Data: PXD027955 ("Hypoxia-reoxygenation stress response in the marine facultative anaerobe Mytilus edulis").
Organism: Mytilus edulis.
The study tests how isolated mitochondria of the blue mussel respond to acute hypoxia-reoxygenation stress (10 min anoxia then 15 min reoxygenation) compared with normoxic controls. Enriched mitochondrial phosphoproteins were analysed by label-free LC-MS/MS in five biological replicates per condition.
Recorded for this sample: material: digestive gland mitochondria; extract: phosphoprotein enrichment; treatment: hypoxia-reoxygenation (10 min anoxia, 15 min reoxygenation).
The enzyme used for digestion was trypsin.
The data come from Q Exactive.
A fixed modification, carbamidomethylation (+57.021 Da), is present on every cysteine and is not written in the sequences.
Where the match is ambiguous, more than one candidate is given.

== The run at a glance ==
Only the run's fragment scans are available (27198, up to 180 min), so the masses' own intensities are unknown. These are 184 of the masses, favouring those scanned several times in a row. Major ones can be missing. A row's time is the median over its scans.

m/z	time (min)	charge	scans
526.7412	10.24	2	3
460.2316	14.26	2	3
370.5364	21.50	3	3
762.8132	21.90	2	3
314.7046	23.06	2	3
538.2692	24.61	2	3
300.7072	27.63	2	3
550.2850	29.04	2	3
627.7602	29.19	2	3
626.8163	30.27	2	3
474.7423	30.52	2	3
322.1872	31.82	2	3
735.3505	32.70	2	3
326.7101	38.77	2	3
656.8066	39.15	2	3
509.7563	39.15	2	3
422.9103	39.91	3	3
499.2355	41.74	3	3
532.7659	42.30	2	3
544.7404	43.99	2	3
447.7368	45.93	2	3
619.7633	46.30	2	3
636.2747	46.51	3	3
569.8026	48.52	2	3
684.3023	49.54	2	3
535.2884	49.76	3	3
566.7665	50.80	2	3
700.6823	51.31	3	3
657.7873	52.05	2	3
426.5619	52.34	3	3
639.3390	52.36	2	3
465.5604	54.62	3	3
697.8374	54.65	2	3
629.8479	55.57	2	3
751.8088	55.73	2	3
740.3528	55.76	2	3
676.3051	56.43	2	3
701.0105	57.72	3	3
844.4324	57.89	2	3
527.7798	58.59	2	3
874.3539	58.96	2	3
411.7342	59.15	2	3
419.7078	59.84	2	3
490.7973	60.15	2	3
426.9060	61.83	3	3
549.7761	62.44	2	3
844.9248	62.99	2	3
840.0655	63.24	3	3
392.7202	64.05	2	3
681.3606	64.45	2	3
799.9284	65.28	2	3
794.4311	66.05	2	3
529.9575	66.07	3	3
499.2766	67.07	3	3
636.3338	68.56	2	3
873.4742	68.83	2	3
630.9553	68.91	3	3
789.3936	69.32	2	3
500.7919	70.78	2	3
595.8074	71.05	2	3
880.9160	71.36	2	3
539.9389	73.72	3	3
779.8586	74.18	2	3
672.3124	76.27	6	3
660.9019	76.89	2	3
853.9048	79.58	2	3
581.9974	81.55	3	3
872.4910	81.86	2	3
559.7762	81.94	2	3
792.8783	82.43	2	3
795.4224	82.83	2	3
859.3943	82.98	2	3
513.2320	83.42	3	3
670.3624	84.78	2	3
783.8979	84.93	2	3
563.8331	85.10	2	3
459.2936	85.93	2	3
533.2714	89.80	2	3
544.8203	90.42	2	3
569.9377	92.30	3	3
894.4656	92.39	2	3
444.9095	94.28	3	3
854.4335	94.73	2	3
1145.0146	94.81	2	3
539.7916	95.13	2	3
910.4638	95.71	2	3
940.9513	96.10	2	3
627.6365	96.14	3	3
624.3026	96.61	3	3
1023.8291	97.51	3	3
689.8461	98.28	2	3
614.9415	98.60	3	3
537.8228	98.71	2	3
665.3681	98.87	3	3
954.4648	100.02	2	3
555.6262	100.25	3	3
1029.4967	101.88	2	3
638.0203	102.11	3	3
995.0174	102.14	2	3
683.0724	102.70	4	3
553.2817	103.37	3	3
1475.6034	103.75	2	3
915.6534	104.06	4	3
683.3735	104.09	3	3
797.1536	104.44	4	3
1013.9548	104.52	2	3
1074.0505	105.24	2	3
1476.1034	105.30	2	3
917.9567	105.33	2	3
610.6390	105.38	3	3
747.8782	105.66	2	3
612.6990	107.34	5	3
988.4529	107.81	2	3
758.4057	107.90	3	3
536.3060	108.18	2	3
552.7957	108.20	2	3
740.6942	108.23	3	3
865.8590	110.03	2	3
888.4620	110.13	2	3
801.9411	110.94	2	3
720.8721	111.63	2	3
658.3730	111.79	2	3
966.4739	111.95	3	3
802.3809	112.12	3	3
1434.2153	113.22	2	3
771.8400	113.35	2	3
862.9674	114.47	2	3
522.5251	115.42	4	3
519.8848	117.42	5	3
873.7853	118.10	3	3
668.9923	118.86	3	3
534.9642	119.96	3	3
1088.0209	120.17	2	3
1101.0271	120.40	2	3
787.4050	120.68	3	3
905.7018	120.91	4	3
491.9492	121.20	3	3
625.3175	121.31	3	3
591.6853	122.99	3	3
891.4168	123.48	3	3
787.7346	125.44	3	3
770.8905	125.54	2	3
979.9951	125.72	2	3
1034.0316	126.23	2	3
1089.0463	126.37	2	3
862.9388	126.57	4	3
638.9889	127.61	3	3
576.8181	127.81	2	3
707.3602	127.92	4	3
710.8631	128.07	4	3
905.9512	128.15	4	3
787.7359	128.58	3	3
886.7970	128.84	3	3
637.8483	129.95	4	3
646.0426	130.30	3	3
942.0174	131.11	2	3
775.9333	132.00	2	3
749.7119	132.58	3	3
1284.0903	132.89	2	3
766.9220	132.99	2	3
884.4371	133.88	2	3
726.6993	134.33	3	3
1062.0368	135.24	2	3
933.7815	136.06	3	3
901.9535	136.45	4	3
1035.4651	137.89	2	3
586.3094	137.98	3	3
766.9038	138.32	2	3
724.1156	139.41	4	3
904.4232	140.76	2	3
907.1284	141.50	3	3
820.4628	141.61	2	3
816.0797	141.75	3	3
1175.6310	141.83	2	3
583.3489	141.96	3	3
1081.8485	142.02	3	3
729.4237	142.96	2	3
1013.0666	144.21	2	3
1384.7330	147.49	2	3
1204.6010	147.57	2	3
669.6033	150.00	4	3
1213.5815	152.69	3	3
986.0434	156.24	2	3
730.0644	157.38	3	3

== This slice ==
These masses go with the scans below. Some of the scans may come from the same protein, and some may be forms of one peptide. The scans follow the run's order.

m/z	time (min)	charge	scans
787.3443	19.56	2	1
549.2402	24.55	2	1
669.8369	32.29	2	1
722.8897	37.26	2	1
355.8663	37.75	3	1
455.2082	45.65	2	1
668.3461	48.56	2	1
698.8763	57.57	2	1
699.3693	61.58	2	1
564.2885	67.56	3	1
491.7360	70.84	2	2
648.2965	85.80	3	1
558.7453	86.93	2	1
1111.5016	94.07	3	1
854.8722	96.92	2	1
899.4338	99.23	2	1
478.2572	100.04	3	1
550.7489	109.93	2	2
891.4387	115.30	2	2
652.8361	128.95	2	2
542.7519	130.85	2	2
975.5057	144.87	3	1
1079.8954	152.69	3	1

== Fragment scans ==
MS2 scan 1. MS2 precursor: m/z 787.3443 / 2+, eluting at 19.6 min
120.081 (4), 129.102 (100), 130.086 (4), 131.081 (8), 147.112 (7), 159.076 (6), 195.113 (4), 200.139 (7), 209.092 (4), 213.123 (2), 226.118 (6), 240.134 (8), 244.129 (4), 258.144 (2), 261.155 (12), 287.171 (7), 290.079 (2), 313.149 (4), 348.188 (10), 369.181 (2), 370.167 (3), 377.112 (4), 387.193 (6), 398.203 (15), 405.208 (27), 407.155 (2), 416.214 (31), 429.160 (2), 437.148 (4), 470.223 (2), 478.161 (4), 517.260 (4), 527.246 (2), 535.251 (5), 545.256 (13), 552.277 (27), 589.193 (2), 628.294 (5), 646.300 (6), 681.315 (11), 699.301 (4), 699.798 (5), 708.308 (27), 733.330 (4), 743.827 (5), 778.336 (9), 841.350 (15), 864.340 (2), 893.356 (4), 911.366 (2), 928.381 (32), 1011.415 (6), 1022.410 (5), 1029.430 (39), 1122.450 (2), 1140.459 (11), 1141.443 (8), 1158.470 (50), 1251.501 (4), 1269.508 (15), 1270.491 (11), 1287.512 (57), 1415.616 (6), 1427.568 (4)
Potential peptides:
1. SAKEETSCEFGSNK - firm
From: SLC25A3 (MEDL_67420, A0A8S3VLU2)
Interpreted peaks:
120.081 → F immonium
129.102 → y1-H2O
130.086 → y1-NH3
131.081 → a2
147.112 → y1
159.076 → b2
200.139 → internal AK
240.134 → internal KE-H2O
244.129 → y2-NH3
258.144 → internal KE
261.155 → y2
287.171 → b3
290.079 → internal CE
348.188 → y3
377.112 → internal SCE
398.203 → b4-H2O
405.208 → y4
416.214 → b4
437.148 → internal CEF
478.161 → internal ETSC
517.260 → a5
527.246 → b5-H2O
535.251 → y5-NH3
545.256 → b5
552.277 → y5
628.294 → b6-H2O
646.300 → b6
681.315 → y6
699.301 → y12-H2O 2+
699.798 → y12-NH3 2+
708.308 → y12 2+
733.330 → b7
743.827 → y13 2+
778.336 → prec-H2O 2+
841.350 → y7
928.381 → y8
1011.415 → y9-H2O
1022.410 → b9
1029.430 → y9
1140.459 → y10-H2O
1141.443 → y10-NH3
1158.470 → y10
1269.508 → y11-H2O
1270.491 → y11-NH3
1287.512 → y11
1415.616 → y12
1427.568 → b13

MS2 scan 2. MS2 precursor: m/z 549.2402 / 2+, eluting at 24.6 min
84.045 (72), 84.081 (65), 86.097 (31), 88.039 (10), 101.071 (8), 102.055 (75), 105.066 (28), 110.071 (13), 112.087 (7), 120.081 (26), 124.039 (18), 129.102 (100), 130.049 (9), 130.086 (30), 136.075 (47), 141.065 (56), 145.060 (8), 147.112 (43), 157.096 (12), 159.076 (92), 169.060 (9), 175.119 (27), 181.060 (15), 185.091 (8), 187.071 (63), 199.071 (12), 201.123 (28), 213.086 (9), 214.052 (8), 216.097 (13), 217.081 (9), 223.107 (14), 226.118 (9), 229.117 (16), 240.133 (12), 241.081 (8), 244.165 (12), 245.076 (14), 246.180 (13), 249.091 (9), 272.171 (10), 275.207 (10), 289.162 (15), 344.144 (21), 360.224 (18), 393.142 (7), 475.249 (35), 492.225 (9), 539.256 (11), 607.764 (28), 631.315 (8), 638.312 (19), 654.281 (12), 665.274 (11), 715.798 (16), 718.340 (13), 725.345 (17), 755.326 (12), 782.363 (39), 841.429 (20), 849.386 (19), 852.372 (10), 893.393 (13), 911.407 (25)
Potential peptides:
1. GEEGSYDNVK - firm
From: SLC13A2_3_5 (MEDL_1255, A0A8S3PP97)
Interpreted peaks:
84.045 → E-H2O immonium
84.081 → K-NH3 immonium
88.039 → D immonium
102.055 → E immonium
129.102 → y1-H2O
130.086 → y1-NH3
136.075 → Y immonium
147.112 → y1
159.076 → a2
169.060 → b2-H2O
187.071 → b2
246.180 → y2
360.224 → y3
393.142 → internal YDN
475.249 → y4
638.312 → y5
725.345 → y6
782.363 → y7
893.393 → y8-H2O
911.407 → y8

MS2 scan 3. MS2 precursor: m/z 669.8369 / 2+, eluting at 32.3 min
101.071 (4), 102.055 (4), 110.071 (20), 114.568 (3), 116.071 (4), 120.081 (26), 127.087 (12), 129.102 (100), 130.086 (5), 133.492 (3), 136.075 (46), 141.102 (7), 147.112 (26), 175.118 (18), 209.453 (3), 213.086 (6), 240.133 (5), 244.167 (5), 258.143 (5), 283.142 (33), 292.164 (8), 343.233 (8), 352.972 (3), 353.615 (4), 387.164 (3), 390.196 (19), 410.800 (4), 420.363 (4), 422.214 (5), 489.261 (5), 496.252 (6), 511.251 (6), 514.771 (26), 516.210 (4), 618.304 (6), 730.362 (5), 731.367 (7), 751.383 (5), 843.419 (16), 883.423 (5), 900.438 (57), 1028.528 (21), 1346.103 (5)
Potential peptides:
1. FYKGPQEVNEK - firm
From: long-chain-fatty-acid--CoA ligase (MEDL_19201, A0A8S3R9D1)
Interpreted peaks:
101.071 → Q immonium
102.055 → E immonium
120.081 → F immonium
129.102 → y1-H2O
130.086 → y1-NH3
136.075 → Y immonium
147.112 → y1
258.143 → y2-H2O
283.142 → a2
292.164 → internal YK
390.196 → y3
422.214 → y7 2+
489.261 → y4
496.252 → b4
514.771 → y9 2+
618.304 → y5
843.419 → y7
883.423 → y8-NH3
900.438 → y8
1028.528 → y9

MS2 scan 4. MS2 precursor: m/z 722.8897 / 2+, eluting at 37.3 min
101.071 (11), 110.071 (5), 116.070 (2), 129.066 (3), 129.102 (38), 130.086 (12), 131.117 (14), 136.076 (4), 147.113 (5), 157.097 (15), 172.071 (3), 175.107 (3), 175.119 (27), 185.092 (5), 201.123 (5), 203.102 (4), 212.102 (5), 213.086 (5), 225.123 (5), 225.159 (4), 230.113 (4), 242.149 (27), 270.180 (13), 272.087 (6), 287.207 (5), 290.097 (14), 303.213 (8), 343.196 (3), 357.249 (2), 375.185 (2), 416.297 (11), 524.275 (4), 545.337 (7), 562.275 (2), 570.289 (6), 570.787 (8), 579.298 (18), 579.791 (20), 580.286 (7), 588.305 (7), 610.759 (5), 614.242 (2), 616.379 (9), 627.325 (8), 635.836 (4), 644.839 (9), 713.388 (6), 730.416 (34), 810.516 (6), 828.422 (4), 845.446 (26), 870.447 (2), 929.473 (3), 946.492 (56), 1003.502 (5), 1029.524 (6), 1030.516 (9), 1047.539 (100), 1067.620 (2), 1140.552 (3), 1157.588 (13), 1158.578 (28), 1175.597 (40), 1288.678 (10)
Potential peptides:
1. GVIQTTDNAEIKR - firm
From: Gasdermin pore forming domain-containing protein (MEDL_1175, A0A8S3PQT0)
Interpreted peaks:
101.071 → Q immonium
129.102 → a2
157.097 → b2
175.107 → internal TT-CO
175.119 → y1
185.092 → internal TT-H2O
203.102 → internal TT
212.102 → internal QT-H2O
230.113 → internal QT
242.149 → internal IQ
270.180 → b3
303.213 → y2
343.196 → internal IQT
416.297 → y3
524.275 → y9 2+
545.337 → y4
579.298 → y10-H2O 2+
579.791 → y10-NH3 2+
588.305 → y10 2+
616.379 → y5
627.325 → b12-NH3 2+
635.836 → b12 2+
644.839 → y11 2+
713.388 → y6-NH3
730.416 → y6
828.422 → y7-NH3
845.446 → y7
929.473 → y8-NH3
946.492 → y8
1029.524 → y9-H2O
1030.516 → y9-NH3
1047.539 → y9
1157.588 → y10-H2O
1158.578 → y10-NH3
1175.597 → y10
1288.678 → y11

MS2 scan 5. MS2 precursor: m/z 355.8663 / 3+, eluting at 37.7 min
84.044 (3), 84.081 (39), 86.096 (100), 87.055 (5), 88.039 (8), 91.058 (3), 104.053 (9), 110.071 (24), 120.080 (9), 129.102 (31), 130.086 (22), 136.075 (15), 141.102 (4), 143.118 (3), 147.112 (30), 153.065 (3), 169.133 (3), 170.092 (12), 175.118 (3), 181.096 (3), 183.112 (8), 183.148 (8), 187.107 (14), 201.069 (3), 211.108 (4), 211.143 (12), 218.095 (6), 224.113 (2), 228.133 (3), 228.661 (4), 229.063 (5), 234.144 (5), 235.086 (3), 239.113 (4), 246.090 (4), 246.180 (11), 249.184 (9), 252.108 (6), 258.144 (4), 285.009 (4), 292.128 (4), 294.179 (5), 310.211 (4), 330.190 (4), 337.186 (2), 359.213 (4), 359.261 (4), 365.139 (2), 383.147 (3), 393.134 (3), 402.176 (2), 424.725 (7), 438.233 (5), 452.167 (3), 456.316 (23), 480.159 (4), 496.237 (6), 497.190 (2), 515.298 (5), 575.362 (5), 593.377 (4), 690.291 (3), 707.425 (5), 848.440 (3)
Potential peptides:
1. LNMNHPLVK - firm
From: Gasdermin pore forming domain-containing protein (MEDL_1175, A0A8S3PQT0)
Interpreted peaks:
84.081 → K-NH3 immonium
86.096 → L/I immonium
87.055 → N immonium
104.053 → M immonium
110.071 → H immonium
129.102 → y1-H2O
130.086 → y1-NH3
147.112 → y1
183.148 → internal PL-CO
211.108 → b2-NH3
211.143 → internal PL
218.095 → internal NM-CO
224.113 → internal NH-CO
228.133 → b2
228.661 → y4 2+
246.090 → internal NM
246.180 → y2
252.108 → internal NH
310.211 → internal PLV
359.261 → y3
383.147 → internal MNH
456.316 → y4
497.190 → internal NMNH
593.377 → y5

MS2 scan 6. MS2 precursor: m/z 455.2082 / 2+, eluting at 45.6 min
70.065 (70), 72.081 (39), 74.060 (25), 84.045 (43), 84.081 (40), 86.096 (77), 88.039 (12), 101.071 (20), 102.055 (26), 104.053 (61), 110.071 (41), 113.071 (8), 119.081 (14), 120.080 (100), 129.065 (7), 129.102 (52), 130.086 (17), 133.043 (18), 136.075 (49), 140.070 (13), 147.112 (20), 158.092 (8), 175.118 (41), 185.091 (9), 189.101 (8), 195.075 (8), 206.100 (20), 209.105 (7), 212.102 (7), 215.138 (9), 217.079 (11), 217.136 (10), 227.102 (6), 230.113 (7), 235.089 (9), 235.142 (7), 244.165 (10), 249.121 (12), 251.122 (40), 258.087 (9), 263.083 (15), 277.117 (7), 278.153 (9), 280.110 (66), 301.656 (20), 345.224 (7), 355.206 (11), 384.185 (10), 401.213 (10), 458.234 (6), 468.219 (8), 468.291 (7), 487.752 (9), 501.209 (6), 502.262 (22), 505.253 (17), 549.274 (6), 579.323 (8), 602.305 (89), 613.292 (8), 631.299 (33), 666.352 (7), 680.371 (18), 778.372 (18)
Potential peptides:
1. MFETPER - good
2. CFPCVAR - speculative
Different peptides fit this precursor.
From: Serine/threonine-protein kinase (MEDL_68770, A0A8S3VJV4)
Interpreted peaks (best match):
70.065 → P immonium
74.060 → T immonium
84.045 → E-H2O immonium
102.055 → E immonium
104.053 → M immonium
120.080 → F immonium
158.092 → y1-NH3
175.118 → y1
251.122 → a2
384.185 → y3-NH3
401.213 → y3
502.262 → y4
613.292 → y5-H2O
631.299 → y5
778.372 → y6

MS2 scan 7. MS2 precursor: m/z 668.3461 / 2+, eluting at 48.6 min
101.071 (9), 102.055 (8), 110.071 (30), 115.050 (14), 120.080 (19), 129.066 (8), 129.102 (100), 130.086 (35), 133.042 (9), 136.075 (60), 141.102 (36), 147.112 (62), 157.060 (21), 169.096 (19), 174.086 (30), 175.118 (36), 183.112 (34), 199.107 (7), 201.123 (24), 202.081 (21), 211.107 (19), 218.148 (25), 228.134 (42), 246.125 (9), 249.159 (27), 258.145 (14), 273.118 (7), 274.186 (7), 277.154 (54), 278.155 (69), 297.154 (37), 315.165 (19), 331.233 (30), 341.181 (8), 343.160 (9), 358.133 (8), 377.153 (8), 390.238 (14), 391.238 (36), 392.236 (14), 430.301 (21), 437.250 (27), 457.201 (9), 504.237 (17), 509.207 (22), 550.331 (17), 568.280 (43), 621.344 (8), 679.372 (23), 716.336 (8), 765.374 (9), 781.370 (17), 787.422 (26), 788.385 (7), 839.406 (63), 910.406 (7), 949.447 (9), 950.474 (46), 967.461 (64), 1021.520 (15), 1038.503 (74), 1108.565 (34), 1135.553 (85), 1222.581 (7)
Potential peptides:
1. INSAYNNEVLAK - firm
From: ADAM10 (MEDL_12930, A0A8S3QYU6)
Interpreted peaks:
102.055 → E immonium
129.102 → y1-H2O
130.086 → y1-NH3
136.075 → Y immonium
147.112 → y1
201.123 → y2-NH3
211.107 → b2-NH3
218.148 → y2
228.134 → b2
273.118 → internal NSA
297.154 → b3-H2O
315.165 → b3
331.233 → y3
343.160 → internal NEV
358.133 → internal NNE
430.301 → y4
457.201 → internal NNEV
787.422 → y7
1021.520 → y9
1108.565 → y10

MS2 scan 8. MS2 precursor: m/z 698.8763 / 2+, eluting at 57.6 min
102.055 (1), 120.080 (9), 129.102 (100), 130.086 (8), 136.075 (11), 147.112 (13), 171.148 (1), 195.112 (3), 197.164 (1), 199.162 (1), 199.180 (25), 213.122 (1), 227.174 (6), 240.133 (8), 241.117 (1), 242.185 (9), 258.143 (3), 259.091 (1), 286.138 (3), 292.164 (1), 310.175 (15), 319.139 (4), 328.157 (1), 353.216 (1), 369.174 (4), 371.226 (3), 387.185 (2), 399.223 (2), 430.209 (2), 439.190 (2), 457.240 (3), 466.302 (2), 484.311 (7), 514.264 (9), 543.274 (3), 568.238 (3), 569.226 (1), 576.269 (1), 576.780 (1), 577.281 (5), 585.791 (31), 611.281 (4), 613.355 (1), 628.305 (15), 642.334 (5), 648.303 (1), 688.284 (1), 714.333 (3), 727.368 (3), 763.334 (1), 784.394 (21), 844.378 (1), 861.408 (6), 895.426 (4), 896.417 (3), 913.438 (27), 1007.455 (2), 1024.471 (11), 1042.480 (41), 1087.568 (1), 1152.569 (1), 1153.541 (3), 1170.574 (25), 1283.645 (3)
Potential peptides:
1. ILKEEGVNGFYK - firm
From: SLC25A3 (MEDL_67420, A0A8S3VLU2)
Interpreted peaks:
102.055 → E immonium
120.080 → F immonium
129.102 → y1-H2O
130.086 → y1-NH3
136.075 → Y immonium
147.112 → y1
199.180 → a2
227.174 → b2
240.133 → internal KE-H2O
242.185 → internal LK
258.143 → internal KE
259.091 → internal EE
286.138 → internal EGV
292.164 → y2-H2O
310.175 → y2
319.139 → internal NGF
353.216 → internal LKE-H2O
369.174 → internal KEE-H2O
371.226 → internal LKE
387.185 → internal KEE
457.240 → y3
466.302 → b4-H2O
484.311 → b4
514.264 → y4
576.780 → y10-H2O 2+
577.281 → y10-NH3 2+
585.791 → y10 2+
611.281 → y5-NH3
613.355 → b5
628.305 → y5
642.334 → y11 2+
727.368 → y6
784.394 → y7
895.426 → y8-H2O
896.417 → y8-NH3
913.438 → y8
1024.471 → y9-H2O
1042.480 → y9
1087.568 → b10
1152.569 → y10-H2O
1153.541 → y10-NH3
1170.574 → y10
1283.645 → y11

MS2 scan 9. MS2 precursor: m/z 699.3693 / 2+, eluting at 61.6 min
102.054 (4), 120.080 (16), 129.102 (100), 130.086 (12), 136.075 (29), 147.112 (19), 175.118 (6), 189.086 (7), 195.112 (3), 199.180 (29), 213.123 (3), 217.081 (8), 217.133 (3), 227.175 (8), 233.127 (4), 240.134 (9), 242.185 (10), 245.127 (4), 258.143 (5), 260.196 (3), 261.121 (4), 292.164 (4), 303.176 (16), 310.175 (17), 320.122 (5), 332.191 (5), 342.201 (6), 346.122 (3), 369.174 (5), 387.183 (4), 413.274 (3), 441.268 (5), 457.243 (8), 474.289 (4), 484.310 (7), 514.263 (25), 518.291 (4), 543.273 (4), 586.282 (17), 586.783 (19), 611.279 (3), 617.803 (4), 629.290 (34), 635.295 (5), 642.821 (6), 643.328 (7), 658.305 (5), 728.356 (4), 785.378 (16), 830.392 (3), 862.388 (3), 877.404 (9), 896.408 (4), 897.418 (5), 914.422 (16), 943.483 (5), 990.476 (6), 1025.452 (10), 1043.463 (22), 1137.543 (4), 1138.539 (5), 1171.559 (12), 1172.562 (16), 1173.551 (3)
Compared with scan 8, this peptide measures about 0.99 Da heavier. Recurring here: scan 8's b2, b4, y1, y2, y3 and y4. Moved by the same mass: that scan's y5 to 629.290, y6 to 728.356, y7 to 785.378, y8 to 914.422, y9 to 1043.463.
Potential peptides:
1. ILKEEGVN[Deamidated]GFYK - firm
From: SLC25A3 (MEDL_67420, A0A8S3VLU2)
Interpreted peaks:
102.054 → E immonium
120.080 → F immonium
129.102 → y1-H2O
130.086 → y1-NH3
136.075 → Y immonium
147.112 → y1
199.180 → a2
227.175 → b2
240.134 → internal KE-H2O
242.185 → internal LK
258.143 → internal KE
292.164 → y2-H2O
310.175 → y2
320.122 → internal N[Deamidated]GF
369.174 → internal KEE-H2O
387.183 → internal KEE
457.243 → y3
484.310 → b4
514.263 → y4
586.282 → y10 2+
586.783 → y10 2+ isotope
617.803 → b11-NH3 2+
629.290 → y5
642.821 → y11 2+
643.328 → y11 2+ isotope
728.356 → y6
785.378 → y7
896.408 → y8-H2O
897.418 → y8-H2O isotope
914.422 → y8
1025.452 → y9-H2O
1043.463 → y9
1171.559 → y10
1172.562 → y10 isotope

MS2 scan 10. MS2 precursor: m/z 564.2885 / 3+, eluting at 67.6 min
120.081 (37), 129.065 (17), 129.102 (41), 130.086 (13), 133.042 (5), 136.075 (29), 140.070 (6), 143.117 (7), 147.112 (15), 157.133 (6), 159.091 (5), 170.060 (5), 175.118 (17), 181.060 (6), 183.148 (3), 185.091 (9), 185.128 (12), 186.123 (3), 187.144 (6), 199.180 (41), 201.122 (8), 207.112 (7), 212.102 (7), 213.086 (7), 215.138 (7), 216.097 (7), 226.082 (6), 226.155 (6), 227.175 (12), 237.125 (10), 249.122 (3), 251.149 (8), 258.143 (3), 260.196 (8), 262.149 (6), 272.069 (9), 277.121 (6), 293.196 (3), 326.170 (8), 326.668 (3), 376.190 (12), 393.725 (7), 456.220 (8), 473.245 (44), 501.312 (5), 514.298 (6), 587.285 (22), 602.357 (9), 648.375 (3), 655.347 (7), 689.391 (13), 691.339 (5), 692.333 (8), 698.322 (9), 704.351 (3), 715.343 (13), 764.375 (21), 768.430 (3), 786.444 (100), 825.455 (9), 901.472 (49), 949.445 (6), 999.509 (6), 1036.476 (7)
Potential peptides:
1. IAVNTGVSSFQNPGGSR - firm
From: ADAM17 (MEDL_63361, A0A8S3VAE9)
Interpreted peaks:
120.081 → F immonium
157.133 → a2
175.118 → y1
185.128 → b2
212.102 → internal PGG
237.125 → y5 2+
258.143 → internal TGV
262.149 → y2
376.190 → y4
456.220 → y5-NH3
473.245 → y5
587.285 → y6
698.322 → y7-NH3
715.343 → y7
949.445 → y9
1036.476 → y10

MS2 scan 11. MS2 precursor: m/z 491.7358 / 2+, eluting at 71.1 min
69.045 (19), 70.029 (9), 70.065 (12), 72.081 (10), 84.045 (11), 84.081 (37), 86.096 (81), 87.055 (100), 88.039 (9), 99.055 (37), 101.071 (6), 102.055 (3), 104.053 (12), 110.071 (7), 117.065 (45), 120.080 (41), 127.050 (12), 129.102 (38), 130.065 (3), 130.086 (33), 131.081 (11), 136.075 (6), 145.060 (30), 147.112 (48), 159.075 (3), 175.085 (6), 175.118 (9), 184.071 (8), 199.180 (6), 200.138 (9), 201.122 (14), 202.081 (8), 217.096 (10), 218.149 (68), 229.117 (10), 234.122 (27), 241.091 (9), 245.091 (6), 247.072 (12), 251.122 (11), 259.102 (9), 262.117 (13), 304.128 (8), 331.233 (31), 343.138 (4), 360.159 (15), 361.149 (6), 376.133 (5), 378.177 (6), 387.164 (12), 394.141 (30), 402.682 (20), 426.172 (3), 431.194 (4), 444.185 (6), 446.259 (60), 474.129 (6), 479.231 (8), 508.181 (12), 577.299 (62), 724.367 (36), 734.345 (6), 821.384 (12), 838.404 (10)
Potential peptides:
1. GSNFMDIAK - firm
From: SLC25A3 (MEDL_67420, A0A8S3VLU2)
Interpreted peaks:
84.081 → K-NH3 immonium
86.096 → L/I immonium
87.055 → N immonium
88.039 → D immonium
104.053 → M immonium
117.065 → a2
120.080 → F immonium
127.050 → b2-H2O
129.102 → y1-H2O
130.086 → y1-NH3
145.060 → b2
147.112 → y1
184.071 → internal SN-H2O
200.138 → y2-H2O
201.122 → y2-NH3
202.081 → internal SN
218.149 → y2
229.117 → internal DI
234.122 → internal NF-CO
241.091 → b3-H2O
247.072 → internal MD
259.102 → b3
262.117 → internal NF
331.233 → y3
360.159 → internal MDI
394.141 → internal FMD
431.194 → internal MDIA
446.259 → y4
508.181 → internal NFMD
577.299 → y5
724.367 → y6
821.384 → y7-NH3
838.404 → y7

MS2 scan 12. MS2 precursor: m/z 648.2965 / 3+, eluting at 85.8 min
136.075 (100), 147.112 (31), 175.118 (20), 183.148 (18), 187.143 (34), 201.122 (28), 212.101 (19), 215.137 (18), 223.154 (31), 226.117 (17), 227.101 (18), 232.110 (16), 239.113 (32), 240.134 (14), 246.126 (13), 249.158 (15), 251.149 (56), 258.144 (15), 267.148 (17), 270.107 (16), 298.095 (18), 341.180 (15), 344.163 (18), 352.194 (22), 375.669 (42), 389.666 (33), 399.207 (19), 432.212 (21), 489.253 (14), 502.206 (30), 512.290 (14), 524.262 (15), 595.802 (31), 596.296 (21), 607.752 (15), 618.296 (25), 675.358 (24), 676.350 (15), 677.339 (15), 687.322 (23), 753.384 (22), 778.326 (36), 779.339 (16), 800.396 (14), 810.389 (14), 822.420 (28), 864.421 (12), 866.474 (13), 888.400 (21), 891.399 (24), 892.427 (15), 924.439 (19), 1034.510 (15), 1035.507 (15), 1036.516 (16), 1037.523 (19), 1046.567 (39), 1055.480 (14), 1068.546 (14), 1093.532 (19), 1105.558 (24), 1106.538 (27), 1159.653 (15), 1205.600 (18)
Potential peptides:
1. THIHECIYCILHCVS as its M+1 isotope - firm
From: Gasdermin pore forming domain-containing protein (MEDL_1175, A0A8S3PQT0)
Interpreted peaks:
136.075 → Y immonium
239.113 → b2
352.194 → b3
389.666 → b6 2+
489.253 → b4
502.206 → y4
524.262 → internal CILH
607.752 → b9 2+
618.296 → b5
778.326 → b6
888.400 → y7
891.399 → b7

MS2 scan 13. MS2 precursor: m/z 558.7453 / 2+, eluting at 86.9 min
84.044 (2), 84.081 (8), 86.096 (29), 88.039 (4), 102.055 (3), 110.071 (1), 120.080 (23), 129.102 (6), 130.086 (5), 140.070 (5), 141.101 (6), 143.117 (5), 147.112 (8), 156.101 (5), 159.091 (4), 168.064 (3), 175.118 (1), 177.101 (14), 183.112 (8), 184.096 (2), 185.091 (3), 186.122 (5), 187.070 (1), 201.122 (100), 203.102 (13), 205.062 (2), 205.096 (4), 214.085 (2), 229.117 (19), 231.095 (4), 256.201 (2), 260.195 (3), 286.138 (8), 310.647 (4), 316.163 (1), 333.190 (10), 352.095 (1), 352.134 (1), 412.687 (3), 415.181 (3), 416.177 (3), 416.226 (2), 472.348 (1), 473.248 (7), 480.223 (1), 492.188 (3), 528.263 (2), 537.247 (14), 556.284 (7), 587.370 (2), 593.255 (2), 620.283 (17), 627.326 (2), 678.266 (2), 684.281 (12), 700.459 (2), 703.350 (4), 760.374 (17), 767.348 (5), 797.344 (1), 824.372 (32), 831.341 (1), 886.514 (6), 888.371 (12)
Potential peptides:
1. DLGFM[Oxidation]GM[Oxidation]WK - firm
From: SLC25A3 (MEDL_67420, A0A8S3VLU2)
Interpreted peaks:
84.081 → K-NH3 immonium
86.096 → L/I immonium
88.039 → a1
120.080 → F immonium
129.102 → y1-H2O
130.086 → y1-NH3
147.112 → y1
159.091 → W immonium
177.101 → internal GF-CO
201.122 → a2
205.062 → internal M[Oxidation]G
205.096 → internal GF
229.117 → b2
286.138 → b3
316.163 → y2-NH3
333.190 → y2
352.095 → internal M[Oxidation]GM[Oxidation]
416.177 → y6 2+
416.226 → y3-CH4SO
473.248 → y4-CH4SO
480.223 → y3
537.247 → y4
620.283 → y5-CH4SO
684.281 → y5
767.348 → y6-CH4SO
824.372 → y7-CH4SO
831.341 → y6
888.371 → y7

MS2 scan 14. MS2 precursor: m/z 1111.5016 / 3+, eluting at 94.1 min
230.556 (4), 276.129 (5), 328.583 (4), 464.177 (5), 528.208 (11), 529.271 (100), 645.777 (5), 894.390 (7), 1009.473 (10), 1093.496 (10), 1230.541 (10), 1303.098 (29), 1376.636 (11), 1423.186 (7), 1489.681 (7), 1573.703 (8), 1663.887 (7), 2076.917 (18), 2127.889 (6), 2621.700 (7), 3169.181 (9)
Potential peptides:
1. QSYTTFPSTSGGTPSLFSNAAHQASYDPQER - good
From: Choice-of-anchor I domain-containing protein (MEDL_38090, A0A8S3SZC2)
Interpreted peaks:
529.271 → y4
894.390 → y7
1009.473 → y18 2+
1093.496 → y9
1230.541 → y10
1303.098 → y25 2+
1376.636 → y26 2+
1573.703 → y14

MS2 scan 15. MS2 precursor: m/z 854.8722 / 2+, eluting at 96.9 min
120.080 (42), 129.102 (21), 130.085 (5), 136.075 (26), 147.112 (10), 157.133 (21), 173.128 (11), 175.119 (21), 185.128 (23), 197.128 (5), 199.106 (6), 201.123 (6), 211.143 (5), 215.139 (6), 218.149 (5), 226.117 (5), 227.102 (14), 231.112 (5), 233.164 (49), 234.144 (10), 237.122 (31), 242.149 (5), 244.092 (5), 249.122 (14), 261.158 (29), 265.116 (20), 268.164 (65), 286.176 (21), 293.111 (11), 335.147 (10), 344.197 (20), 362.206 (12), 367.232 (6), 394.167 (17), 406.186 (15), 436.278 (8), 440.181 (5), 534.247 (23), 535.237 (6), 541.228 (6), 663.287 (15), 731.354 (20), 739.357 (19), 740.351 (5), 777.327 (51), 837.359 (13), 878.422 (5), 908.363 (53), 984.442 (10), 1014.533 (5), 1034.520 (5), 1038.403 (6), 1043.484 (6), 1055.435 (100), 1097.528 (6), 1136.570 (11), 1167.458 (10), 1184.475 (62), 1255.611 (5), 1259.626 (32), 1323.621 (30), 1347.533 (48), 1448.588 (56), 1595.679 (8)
Potential peptides:
1. IFTYEFMNEQACR - firm
From: long-chain-fatty-acid--CoA ligase (MEDL_19201, A0A8S3R9D1)
Interpreted peaks:
120.080 → F immonium
136.075 → Y immonium
175.119 → y1
231.112 → internal FT-H2O
233.164 → a2
237.122 → internal TY-CO
244.092 → internal NE
249.122 → internal FT
261.158 → b2
265.116 → internal TY
293.111 → internal YE
335.147 → y2
344.197 → b3-H2O
362.206 → b3
406.186 → y3
440.181 → internal YEF
534.247 → y4
541.228 → internal FTYE
663.287 → y5
777.327 → y6
908.363 → y7
1038.403 → y8-NH3
1055.435 → y8
1167.458 → y9-NH3
1184.475 → y9
1347.533 → y10
1448.588 → y11
1595.679 → y12

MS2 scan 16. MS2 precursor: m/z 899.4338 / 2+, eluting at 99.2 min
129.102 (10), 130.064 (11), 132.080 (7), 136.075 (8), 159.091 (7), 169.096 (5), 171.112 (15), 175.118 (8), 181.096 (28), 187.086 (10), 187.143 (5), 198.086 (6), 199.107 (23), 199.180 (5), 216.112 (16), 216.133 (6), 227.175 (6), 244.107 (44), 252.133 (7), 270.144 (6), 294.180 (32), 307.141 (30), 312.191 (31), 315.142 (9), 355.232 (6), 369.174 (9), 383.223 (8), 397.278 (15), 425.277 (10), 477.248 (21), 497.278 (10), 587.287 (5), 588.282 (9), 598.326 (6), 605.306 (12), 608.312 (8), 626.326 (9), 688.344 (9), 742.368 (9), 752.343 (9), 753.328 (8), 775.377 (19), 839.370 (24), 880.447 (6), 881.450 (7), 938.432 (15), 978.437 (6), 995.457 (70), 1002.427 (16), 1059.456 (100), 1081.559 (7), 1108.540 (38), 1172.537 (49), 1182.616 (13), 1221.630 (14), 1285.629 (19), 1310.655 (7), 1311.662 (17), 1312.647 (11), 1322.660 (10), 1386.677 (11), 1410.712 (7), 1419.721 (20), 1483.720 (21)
Potential peptides:
1. GWAPTLIGYSM[Oxidation]QGICK - firm
From: SLC25A3 (MEDL_67420, A0A8S3VLU2)
Interpreted peaks:
129.102 → y1-H2O
136.075 → Y immonium
159.091 → W immonium
169.096 → internal AP
171.112 → internal IG
181.096 → internal PT-H2O
199.107 → internal PT
199.180 → internal LI-CO
216.112 → a2
227.175 → internal LI
244.107 → b2
252.133 → internal APT-H2O
270.144 → internal APT
294.180 → internal PTL-H2O
307.141 → y2
312.191 → internal PTL
315.142 → b3
425.277 → internal PTLI
477.248 → y4
588.282 → y5-NH3
605.306 → y5
608.312 → b6-H2O
626.326 → b6
688.344 → y6-CH4SO
742.368 → y13 2+
752.343 → y6
775.377 → y7-CH4SO
839.370 → y7
938.432 → y8-CH4SO
995.457 → y9-CH4SO
1002.427 → y8
1059.456 → y9
1108.540 → y10-CH4SO
1172.537 → y10
1221.630 → y11-CH4SO
1285.629 → y11
1386.677 → y12
1419.721 → y13-CH4SO
1483.720 → y13

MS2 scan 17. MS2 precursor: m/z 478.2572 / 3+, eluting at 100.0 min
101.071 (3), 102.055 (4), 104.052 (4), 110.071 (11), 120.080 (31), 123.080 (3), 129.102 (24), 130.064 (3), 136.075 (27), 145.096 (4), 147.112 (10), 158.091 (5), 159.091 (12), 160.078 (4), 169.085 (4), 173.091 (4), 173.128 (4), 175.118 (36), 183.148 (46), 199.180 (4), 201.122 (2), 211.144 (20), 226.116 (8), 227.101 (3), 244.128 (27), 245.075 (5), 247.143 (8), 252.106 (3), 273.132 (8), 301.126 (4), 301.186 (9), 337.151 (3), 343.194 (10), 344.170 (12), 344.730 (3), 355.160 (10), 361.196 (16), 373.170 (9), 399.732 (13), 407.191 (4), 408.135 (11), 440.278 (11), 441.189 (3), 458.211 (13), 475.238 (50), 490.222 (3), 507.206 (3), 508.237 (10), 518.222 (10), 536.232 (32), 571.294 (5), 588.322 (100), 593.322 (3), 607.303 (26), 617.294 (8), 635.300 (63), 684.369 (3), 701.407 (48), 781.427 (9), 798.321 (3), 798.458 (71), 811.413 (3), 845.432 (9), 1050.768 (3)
Potential peptides:
1. KDEYVPLLNWR - firm
From: SLC13A2_3_5 (MEDL_1255, A0A8S3PP97)
Interpreted peaks:
102.055 → E immonium
136.075 → Y immonium
158.091 → y1-NH3
159.091 → W immonium
175.118 → y1
183.148 → internal PL-CO
211.144 → internal PL
226.116 → b2-H2O
227.101 → b2-NH3
244.128 → b2
245.075 → internal DE
273.132 → internal NW-CO
301.126 → internal NW
344.170 → y2-NH3
355.160 → b3-H2O
361.196 → y2
373.170 → b3
399.732 → y6 2+
408.135 → internal DEY
458.211 → y3-NH3
475.238 → y3
507.206 → internal DEYV
508.237 → a4
518.222 → b4-H2O
536.232 → b4
571.294 → y4-NH3
588.322 → y4
607.303 → a5
617.294 → b5-H2O
635.300 → b5
701.407 → y5
781.427 → y6-NH3
798.458 → y6
845.432 → b7

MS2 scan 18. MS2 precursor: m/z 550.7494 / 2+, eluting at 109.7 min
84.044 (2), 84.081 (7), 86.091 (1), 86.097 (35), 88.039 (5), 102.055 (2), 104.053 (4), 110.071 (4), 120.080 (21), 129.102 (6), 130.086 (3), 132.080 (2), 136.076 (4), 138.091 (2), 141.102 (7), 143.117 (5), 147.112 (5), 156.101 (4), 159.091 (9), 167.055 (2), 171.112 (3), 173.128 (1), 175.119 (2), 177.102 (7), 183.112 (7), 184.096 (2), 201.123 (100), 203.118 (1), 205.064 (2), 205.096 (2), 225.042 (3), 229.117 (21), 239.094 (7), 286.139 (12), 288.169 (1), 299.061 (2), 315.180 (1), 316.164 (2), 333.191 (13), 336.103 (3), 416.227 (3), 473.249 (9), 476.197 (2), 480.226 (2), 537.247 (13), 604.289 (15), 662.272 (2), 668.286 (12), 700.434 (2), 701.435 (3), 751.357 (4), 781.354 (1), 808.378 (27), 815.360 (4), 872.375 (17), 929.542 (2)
Against scan 13, this peptide measures about 15.99 Da lighter. Recurring here: that scan's b2, b3, y1, y2, y3 and y4. Shifted by that mass: scan 13's y5 to 668.286, y6 to 815.360, y7 to 872.375.
Potential peptides:
1. DLGFMGM[Oxidation]WK - firm
From: SLC25A3 (MEDL_67420, A0A8S3VLU2)
Interpreted peaks:
84.081 → K-NH3 immonium
86.097 → L/I immonium
88.039 → a1
104.053 → M immonium
120.080 → F immonium
129.102 → y1-H2O
130.086 → y1-NH3
143.117 → internal LG-CO
147.112 → y1
159.091 → W immonium
171.112 → internal LG
177.102 → internal GF-CO
201.123 → a2
205.064 → internal GM[Oxidation]
205.096 → internal GF
229.117 → b2
286.139 → b3
315.180 → y2-H2O
316.164 → y2-NH3
333.191 → y2
336.103 → internal MGM[Oxidation]
416.227 → y3-CH4SO
473.249 → y4-CH4SO
480.226 → y3
537.247 → y4
604.289 → y5-CH4SO
668.286 → y5
751.357 → y6-CH4SO
808.378 → y7-CH4SO
815.360 → y6
872.375 → y7

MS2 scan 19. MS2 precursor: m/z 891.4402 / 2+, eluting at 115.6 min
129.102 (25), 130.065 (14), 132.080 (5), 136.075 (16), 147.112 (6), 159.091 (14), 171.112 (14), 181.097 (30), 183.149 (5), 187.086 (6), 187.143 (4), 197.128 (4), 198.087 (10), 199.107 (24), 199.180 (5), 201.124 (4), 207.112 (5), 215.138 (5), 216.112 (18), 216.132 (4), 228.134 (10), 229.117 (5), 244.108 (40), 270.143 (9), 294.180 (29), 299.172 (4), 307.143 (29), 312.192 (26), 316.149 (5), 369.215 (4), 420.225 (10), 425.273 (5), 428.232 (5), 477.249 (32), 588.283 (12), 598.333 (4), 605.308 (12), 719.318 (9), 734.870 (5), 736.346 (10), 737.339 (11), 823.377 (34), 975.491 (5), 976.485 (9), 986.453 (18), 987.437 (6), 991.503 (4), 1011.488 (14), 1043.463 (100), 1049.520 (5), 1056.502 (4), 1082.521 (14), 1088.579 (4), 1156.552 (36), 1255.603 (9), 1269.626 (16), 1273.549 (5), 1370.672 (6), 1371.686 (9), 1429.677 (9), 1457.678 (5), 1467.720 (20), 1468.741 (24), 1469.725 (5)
Compared with scan 16, this peptide measures about 15.99 Da lighter. Recurring here: that scan's b2, y2, y4 and y5. Shifted by that mass: that scan's y6 to 736.346, y7 to 823.377, y8 to 986.453, y9 to 1043.463, y10 to 1156.552.
Potential peptides:
1. GWAPTLIGYSMQGICK - firm
From: SLC25A3 (MEDL_67420, A0A8S3VLU2)
Interpreted peaks:
129.102 → y1-H2O
136.075 → Y immonium
147.112 → y1
159.091 → W immonium
171.112 → internal IG
181.097 → internal PT-H2O
187.143 → internal TL-CO
197.128 → internal TL-H2O
199.107 → internal PT
215.138 → internal TL
216.112 → a2
244.108 → b2
270.143 → internal APT
294.180 → internal PTL-H2O
299.172 → internal QGI
307.143 → y2
312.192 → internal PTL
420.225 → y3
425.273 → internal PTLI
477.249 → y4
588.283 → y5-NH3
605.308 → y5
719.318 → y6-NH3
736.346 → y6
823.377 → y7
986.453 → y8
1043.463 → y9
1156.552 → y10
1269.626 → y11
1370.672 → y12
1371.686 → y12 isotope
1467.720 → y13

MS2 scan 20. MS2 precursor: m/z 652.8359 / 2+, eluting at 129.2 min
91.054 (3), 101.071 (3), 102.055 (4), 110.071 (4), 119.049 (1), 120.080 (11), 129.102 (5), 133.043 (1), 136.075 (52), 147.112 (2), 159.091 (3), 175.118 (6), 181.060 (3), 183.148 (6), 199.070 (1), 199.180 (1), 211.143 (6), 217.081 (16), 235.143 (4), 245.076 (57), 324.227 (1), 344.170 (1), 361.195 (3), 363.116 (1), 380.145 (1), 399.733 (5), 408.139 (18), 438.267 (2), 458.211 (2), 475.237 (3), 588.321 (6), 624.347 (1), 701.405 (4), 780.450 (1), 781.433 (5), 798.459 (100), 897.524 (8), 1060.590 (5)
Against scan 17, this peptide measures about 128.09 Da lighter. Shared peaks include scan 17's y1, y2, y3, y4, y5, y6 and y6 2+. Shifted by that mass: that scan's b3 to 245.076 (b2 here), b4 to 408.139 (b3 here).
Potential peptides:
1. DEYVPLLNWR - firm
From: SLC13A2_3_5 (MEDL_1255, A0A8S3PP97)
Interpreted peaks:
102.055 → E immonium
136.075 → Y immonium
159.091 → W immonium
175.118 → y1
183.148 → internal PL-CO
211.143 → internal PL
217.081 → a2
245.076 → b2
324.227 → internal PLL
344.170 → y2-NH3
361.195 → y2
380.145 → a3
399.733 → y6 2+
408.139 → b3
438.267 → internal PLLN
458.211 → y3-NH3
475.237 → y3
588.321 → y4
624.347 → internal PLLNW
701.405 → y5
781.433 → y6-NH3
798.459 → y6
897.524 → y7
1060.590 → y8

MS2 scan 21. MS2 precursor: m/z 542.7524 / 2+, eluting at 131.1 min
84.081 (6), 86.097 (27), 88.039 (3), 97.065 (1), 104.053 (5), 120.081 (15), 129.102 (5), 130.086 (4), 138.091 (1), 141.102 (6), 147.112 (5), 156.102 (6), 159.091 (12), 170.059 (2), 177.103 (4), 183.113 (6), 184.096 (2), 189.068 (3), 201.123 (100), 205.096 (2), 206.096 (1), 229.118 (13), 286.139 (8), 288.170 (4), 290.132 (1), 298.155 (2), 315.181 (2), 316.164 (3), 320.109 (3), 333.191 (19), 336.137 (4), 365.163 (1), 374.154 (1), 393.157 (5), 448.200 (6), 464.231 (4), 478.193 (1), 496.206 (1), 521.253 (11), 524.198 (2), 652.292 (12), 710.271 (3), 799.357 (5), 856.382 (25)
Against scan 18, this peptide measures about 15.99 Da lighter. Shared peaks include scan 18's b2, b3, y1 and y2. Moved by the same mass: that scan's y3 to 464.231, y4 to 521.253, y5 to 652.292, y6 to 799.357, y7 to 856.382.
Potential peptides:
1. DLGFMGMWK - firm
From: SLC25A3 (MEDL_67420, A0A8S3VLU2)
Interpreted peaks:
84.081 → K-NH3 immonium
86.097 → L/I immonium
88.039 → a1
104.053 → M immonium
120.081 → F immonium
129.102 → y1-H2O
130.086 → y1-NH3
147.112 → y1
159.091 → W immonium
177.103 → internal GF-CO
189.068 → internal MG
201.123 → a2
205.096 → internal GF
229.118 → b2
286.139 → b3
315.181 → y2-H2O
316.164 → y2-NH3
320.109 → internal MGM
333.191 → y2
336.137 → internal GFM
393.157 → internal GFMG
464.231 → y3
521.253 → y4
652.292 → y5
799.357 → y6
856.382 → y7

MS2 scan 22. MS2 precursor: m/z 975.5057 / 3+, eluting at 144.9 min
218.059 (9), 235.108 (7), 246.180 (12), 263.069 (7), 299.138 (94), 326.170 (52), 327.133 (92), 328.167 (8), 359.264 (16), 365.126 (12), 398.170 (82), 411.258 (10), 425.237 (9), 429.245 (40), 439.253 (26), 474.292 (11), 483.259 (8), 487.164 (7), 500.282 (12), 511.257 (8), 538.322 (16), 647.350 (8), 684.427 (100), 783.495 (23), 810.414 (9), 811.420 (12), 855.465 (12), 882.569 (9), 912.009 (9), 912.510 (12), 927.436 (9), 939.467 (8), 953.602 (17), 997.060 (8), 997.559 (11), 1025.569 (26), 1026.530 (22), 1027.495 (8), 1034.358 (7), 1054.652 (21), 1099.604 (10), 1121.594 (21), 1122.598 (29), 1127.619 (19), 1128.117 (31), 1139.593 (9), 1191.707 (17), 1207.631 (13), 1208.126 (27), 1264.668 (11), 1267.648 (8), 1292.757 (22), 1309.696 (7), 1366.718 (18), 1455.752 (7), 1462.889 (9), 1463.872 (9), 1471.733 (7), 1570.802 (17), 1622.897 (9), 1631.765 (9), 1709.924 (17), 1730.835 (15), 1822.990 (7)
Potential peptides:
1. YYALCGFGGLLSCGITHTAVVPLDLVK - firm
From: SLC25A3 (MEDL_67420, A0A8S3VLU2)
Interpreted peaks:
218.059 → internal CG
235.108 → internal YA
246.180 → y2
299.138 → a2
326.170 → internal PLD
327.133 → b2
359.264 → y3
365.126 → internal CGF
398.170 → b3
425.237 → internal VPLD
439.253 → internal PLDL
474.292 → y4
483.259 → a4
511.257 → b4
538.322 → internal PLDLV
684.427 → y6
783.495 → y7
855.465 → y16 2+
882.569 → y8
912.009 → y17 2+
912.510 → y17 2+ isotope
953.602 → y9
997.060 → y19 2+
997.559 → y19 2+ isotope
1025.569 → y20 2+
1054.652 → y10
1127.619 → y22 2+
1128.117 → y22 2+ isotope
1191.707 → y11
1207.631 → y23 2+
1208.126 → y23 2+ isotope
1292.757 → y12
1622.897 → y15
1709.924 → y16
1822.990 → y17

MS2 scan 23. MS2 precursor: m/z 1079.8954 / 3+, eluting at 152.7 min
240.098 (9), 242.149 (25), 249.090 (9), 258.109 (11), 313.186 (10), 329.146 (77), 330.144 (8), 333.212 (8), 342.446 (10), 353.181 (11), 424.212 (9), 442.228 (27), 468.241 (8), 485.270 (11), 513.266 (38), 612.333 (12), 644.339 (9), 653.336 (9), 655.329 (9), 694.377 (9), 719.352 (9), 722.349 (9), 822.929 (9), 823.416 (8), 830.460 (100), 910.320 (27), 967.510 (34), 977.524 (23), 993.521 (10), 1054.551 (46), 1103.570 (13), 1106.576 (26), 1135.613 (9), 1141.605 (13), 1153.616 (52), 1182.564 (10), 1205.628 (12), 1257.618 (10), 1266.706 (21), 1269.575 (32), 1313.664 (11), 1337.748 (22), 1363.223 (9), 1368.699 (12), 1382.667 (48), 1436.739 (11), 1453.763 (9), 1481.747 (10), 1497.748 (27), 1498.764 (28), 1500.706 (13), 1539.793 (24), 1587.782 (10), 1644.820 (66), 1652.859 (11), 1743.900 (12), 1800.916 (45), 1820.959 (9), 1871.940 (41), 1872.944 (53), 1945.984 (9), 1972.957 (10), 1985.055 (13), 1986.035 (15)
Potential peptides:
1. AEQLAVTFTAGYIAGVFCAIVSHPADTIVSK as its M+1 isotope - firm
From: SLC25A3 (MEDL_67420, A0A8S3VLU2)
Interpreted peaks:
240.098 → internal EQ-H2O
242.149 → internal QL
258.109 → internal EQ
313.186 → internal QLA
329.146 → b3
333.212 → y3
424.212 → b4-H2O
442.228 → b4
485.270 → a5
513.266 → b5
612.333 → b6
822.929 → y15 2+
830.460 → y8
967.510 → y9
1054.551 → y10
1135.613 → y11-H2O
1153.616 → y11
1266.706 → y12
1337.748 → y13
1436.739 → b14
1497.748 → y14
1498.764 → y14 isotope
1644.820 → y15
1743.900 → y16
1800.916 → y17
1871.940 → y18
1872.944 → y18 isotope
1985.055 → y19

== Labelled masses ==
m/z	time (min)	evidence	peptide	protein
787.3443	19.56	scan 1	SAKEETSCEFGSNK	SLC25A3 (A0A8S3VLU2)
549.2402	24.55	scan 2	GEEGSYDNVK	SLC13A2_3_5 (A0A8S3PP97)
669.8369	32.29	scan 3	FYKGPQEVNEK	long-chain-fatty-acid--CoA ligase (A0A8S3R9D1)
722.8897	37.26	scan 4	GVIQTTDNAEIKR	Gasdermin pore forming domain-containing protein (A0A8S3PQT0)
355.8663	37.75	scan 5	LNMNHPLVK	Gasdermin pore forming domain-containing protein (A0A8S3PQT0)
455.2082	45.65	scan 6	MFETPER	Serine/threonine-protein kinase (A0A8S3VJV4)
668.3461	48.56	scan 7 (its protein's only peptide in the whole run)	INSAYNNEVLAK	ADAM10 (A0A8S3QYU6) (rests on one peptide)
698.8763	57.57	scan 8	ILKEEGVNGFYK	SLC25A3 (A0A8S3VLU2)
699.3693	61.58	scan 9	ILKEEGVN[Deamidated]GFYK	SLC25A3 (A0A8S3VLU2)
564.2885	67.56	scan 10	IAVNTGVSSFQNPGGSR	ADAM17 (A0A8S3VAE9)
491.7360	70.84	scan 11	GSNFMDIAK	SLC25A3 (A0A8S3VLU2)
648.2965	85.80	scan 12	THIHECIYCILHCVS as its M+1 isotope	Gasdermin pore forming domain-containing protein (A0A8S3PQT0)
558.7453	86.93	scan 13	DLGFM[Oxidation]GM[Oxidation]WK	SLC25A3 (A0A8S3VLU2)
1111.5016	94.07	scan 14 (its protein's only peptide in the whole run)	QSYTTFPSTSGGTPSLFSNAAHQASYDPQER	Choice-of-anchor I domain-containing protein (A0A8S3SZC2) (rests on one peptide)
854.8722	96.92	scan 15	IFTYEFMNEQACR	long-chain-fatty-acid--CoA ligase (A0A8S3R9D1)
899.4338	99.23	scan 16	GWAPTLIGYSM[Oxidation]QGICK	SLC25A3 (A0A8S3VLU2)
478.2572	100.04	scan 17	KDEYVPLLNWR	SLC13A2_3_5 (A0A8S3PP97)
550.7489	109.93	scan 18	DLGFMGM[Oxidation]WK	SLC25A3 (A0A8S3VLU2)
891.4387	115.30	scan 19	GWAPTLIGYSMQGICK	SLC25A3 (A0A8S3VLU2)
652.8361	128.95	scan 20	DEYVPLLNWR	SLC13A2_3_5 (A0A8S3PP97)
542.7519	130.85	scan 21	DLGFMGMWK	SLC25A3 (A0A8S3VLU2)
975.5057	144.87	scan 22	YYALCGFGGLLSCGITHTAVVPLDLVK	SLC25A3 (A0A8S3VLU2)
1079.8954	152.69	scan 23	AEQLAVTFTAGYIAGVFCAIVSHPADTIVSK as its M+1 isotope	SLC25A3 (A0A8S3VLU2)

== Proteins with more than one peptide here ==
- Scans 1, 8, 9, 11, 13, 16, 18, 19, 21, 22 and 23: 7 peptides of SLC25A3 (MEDL_67420, A0A8S3VLU2). These scans cover residues 94-134, 166-181, 251-262, 304-334 and 340-357 of its 404 residues.
- Scans 2, 17 and 20: 3 peptides of SLC13A2_3_5 (MEDL_1255, A0A8S3PP97). These scans cover residues 328-337 and 445-455 of its 643 residues.
- Scans 3 and 15: 2 peptides of long-chain-fatty-acid--CoA ligase (MEDL_19201, A0A8S3R9D1). These scans cover residues 81-93 and 426-436 of its 610 residues.
- Scans 4, 5 and 12: 3 peptides of Gasdermin pore forming domain-containing protein (MEDL_1175, A0A8S3PQT0). These scans cover residues 165-173, 188-200 and 475-489 of its 489 residues.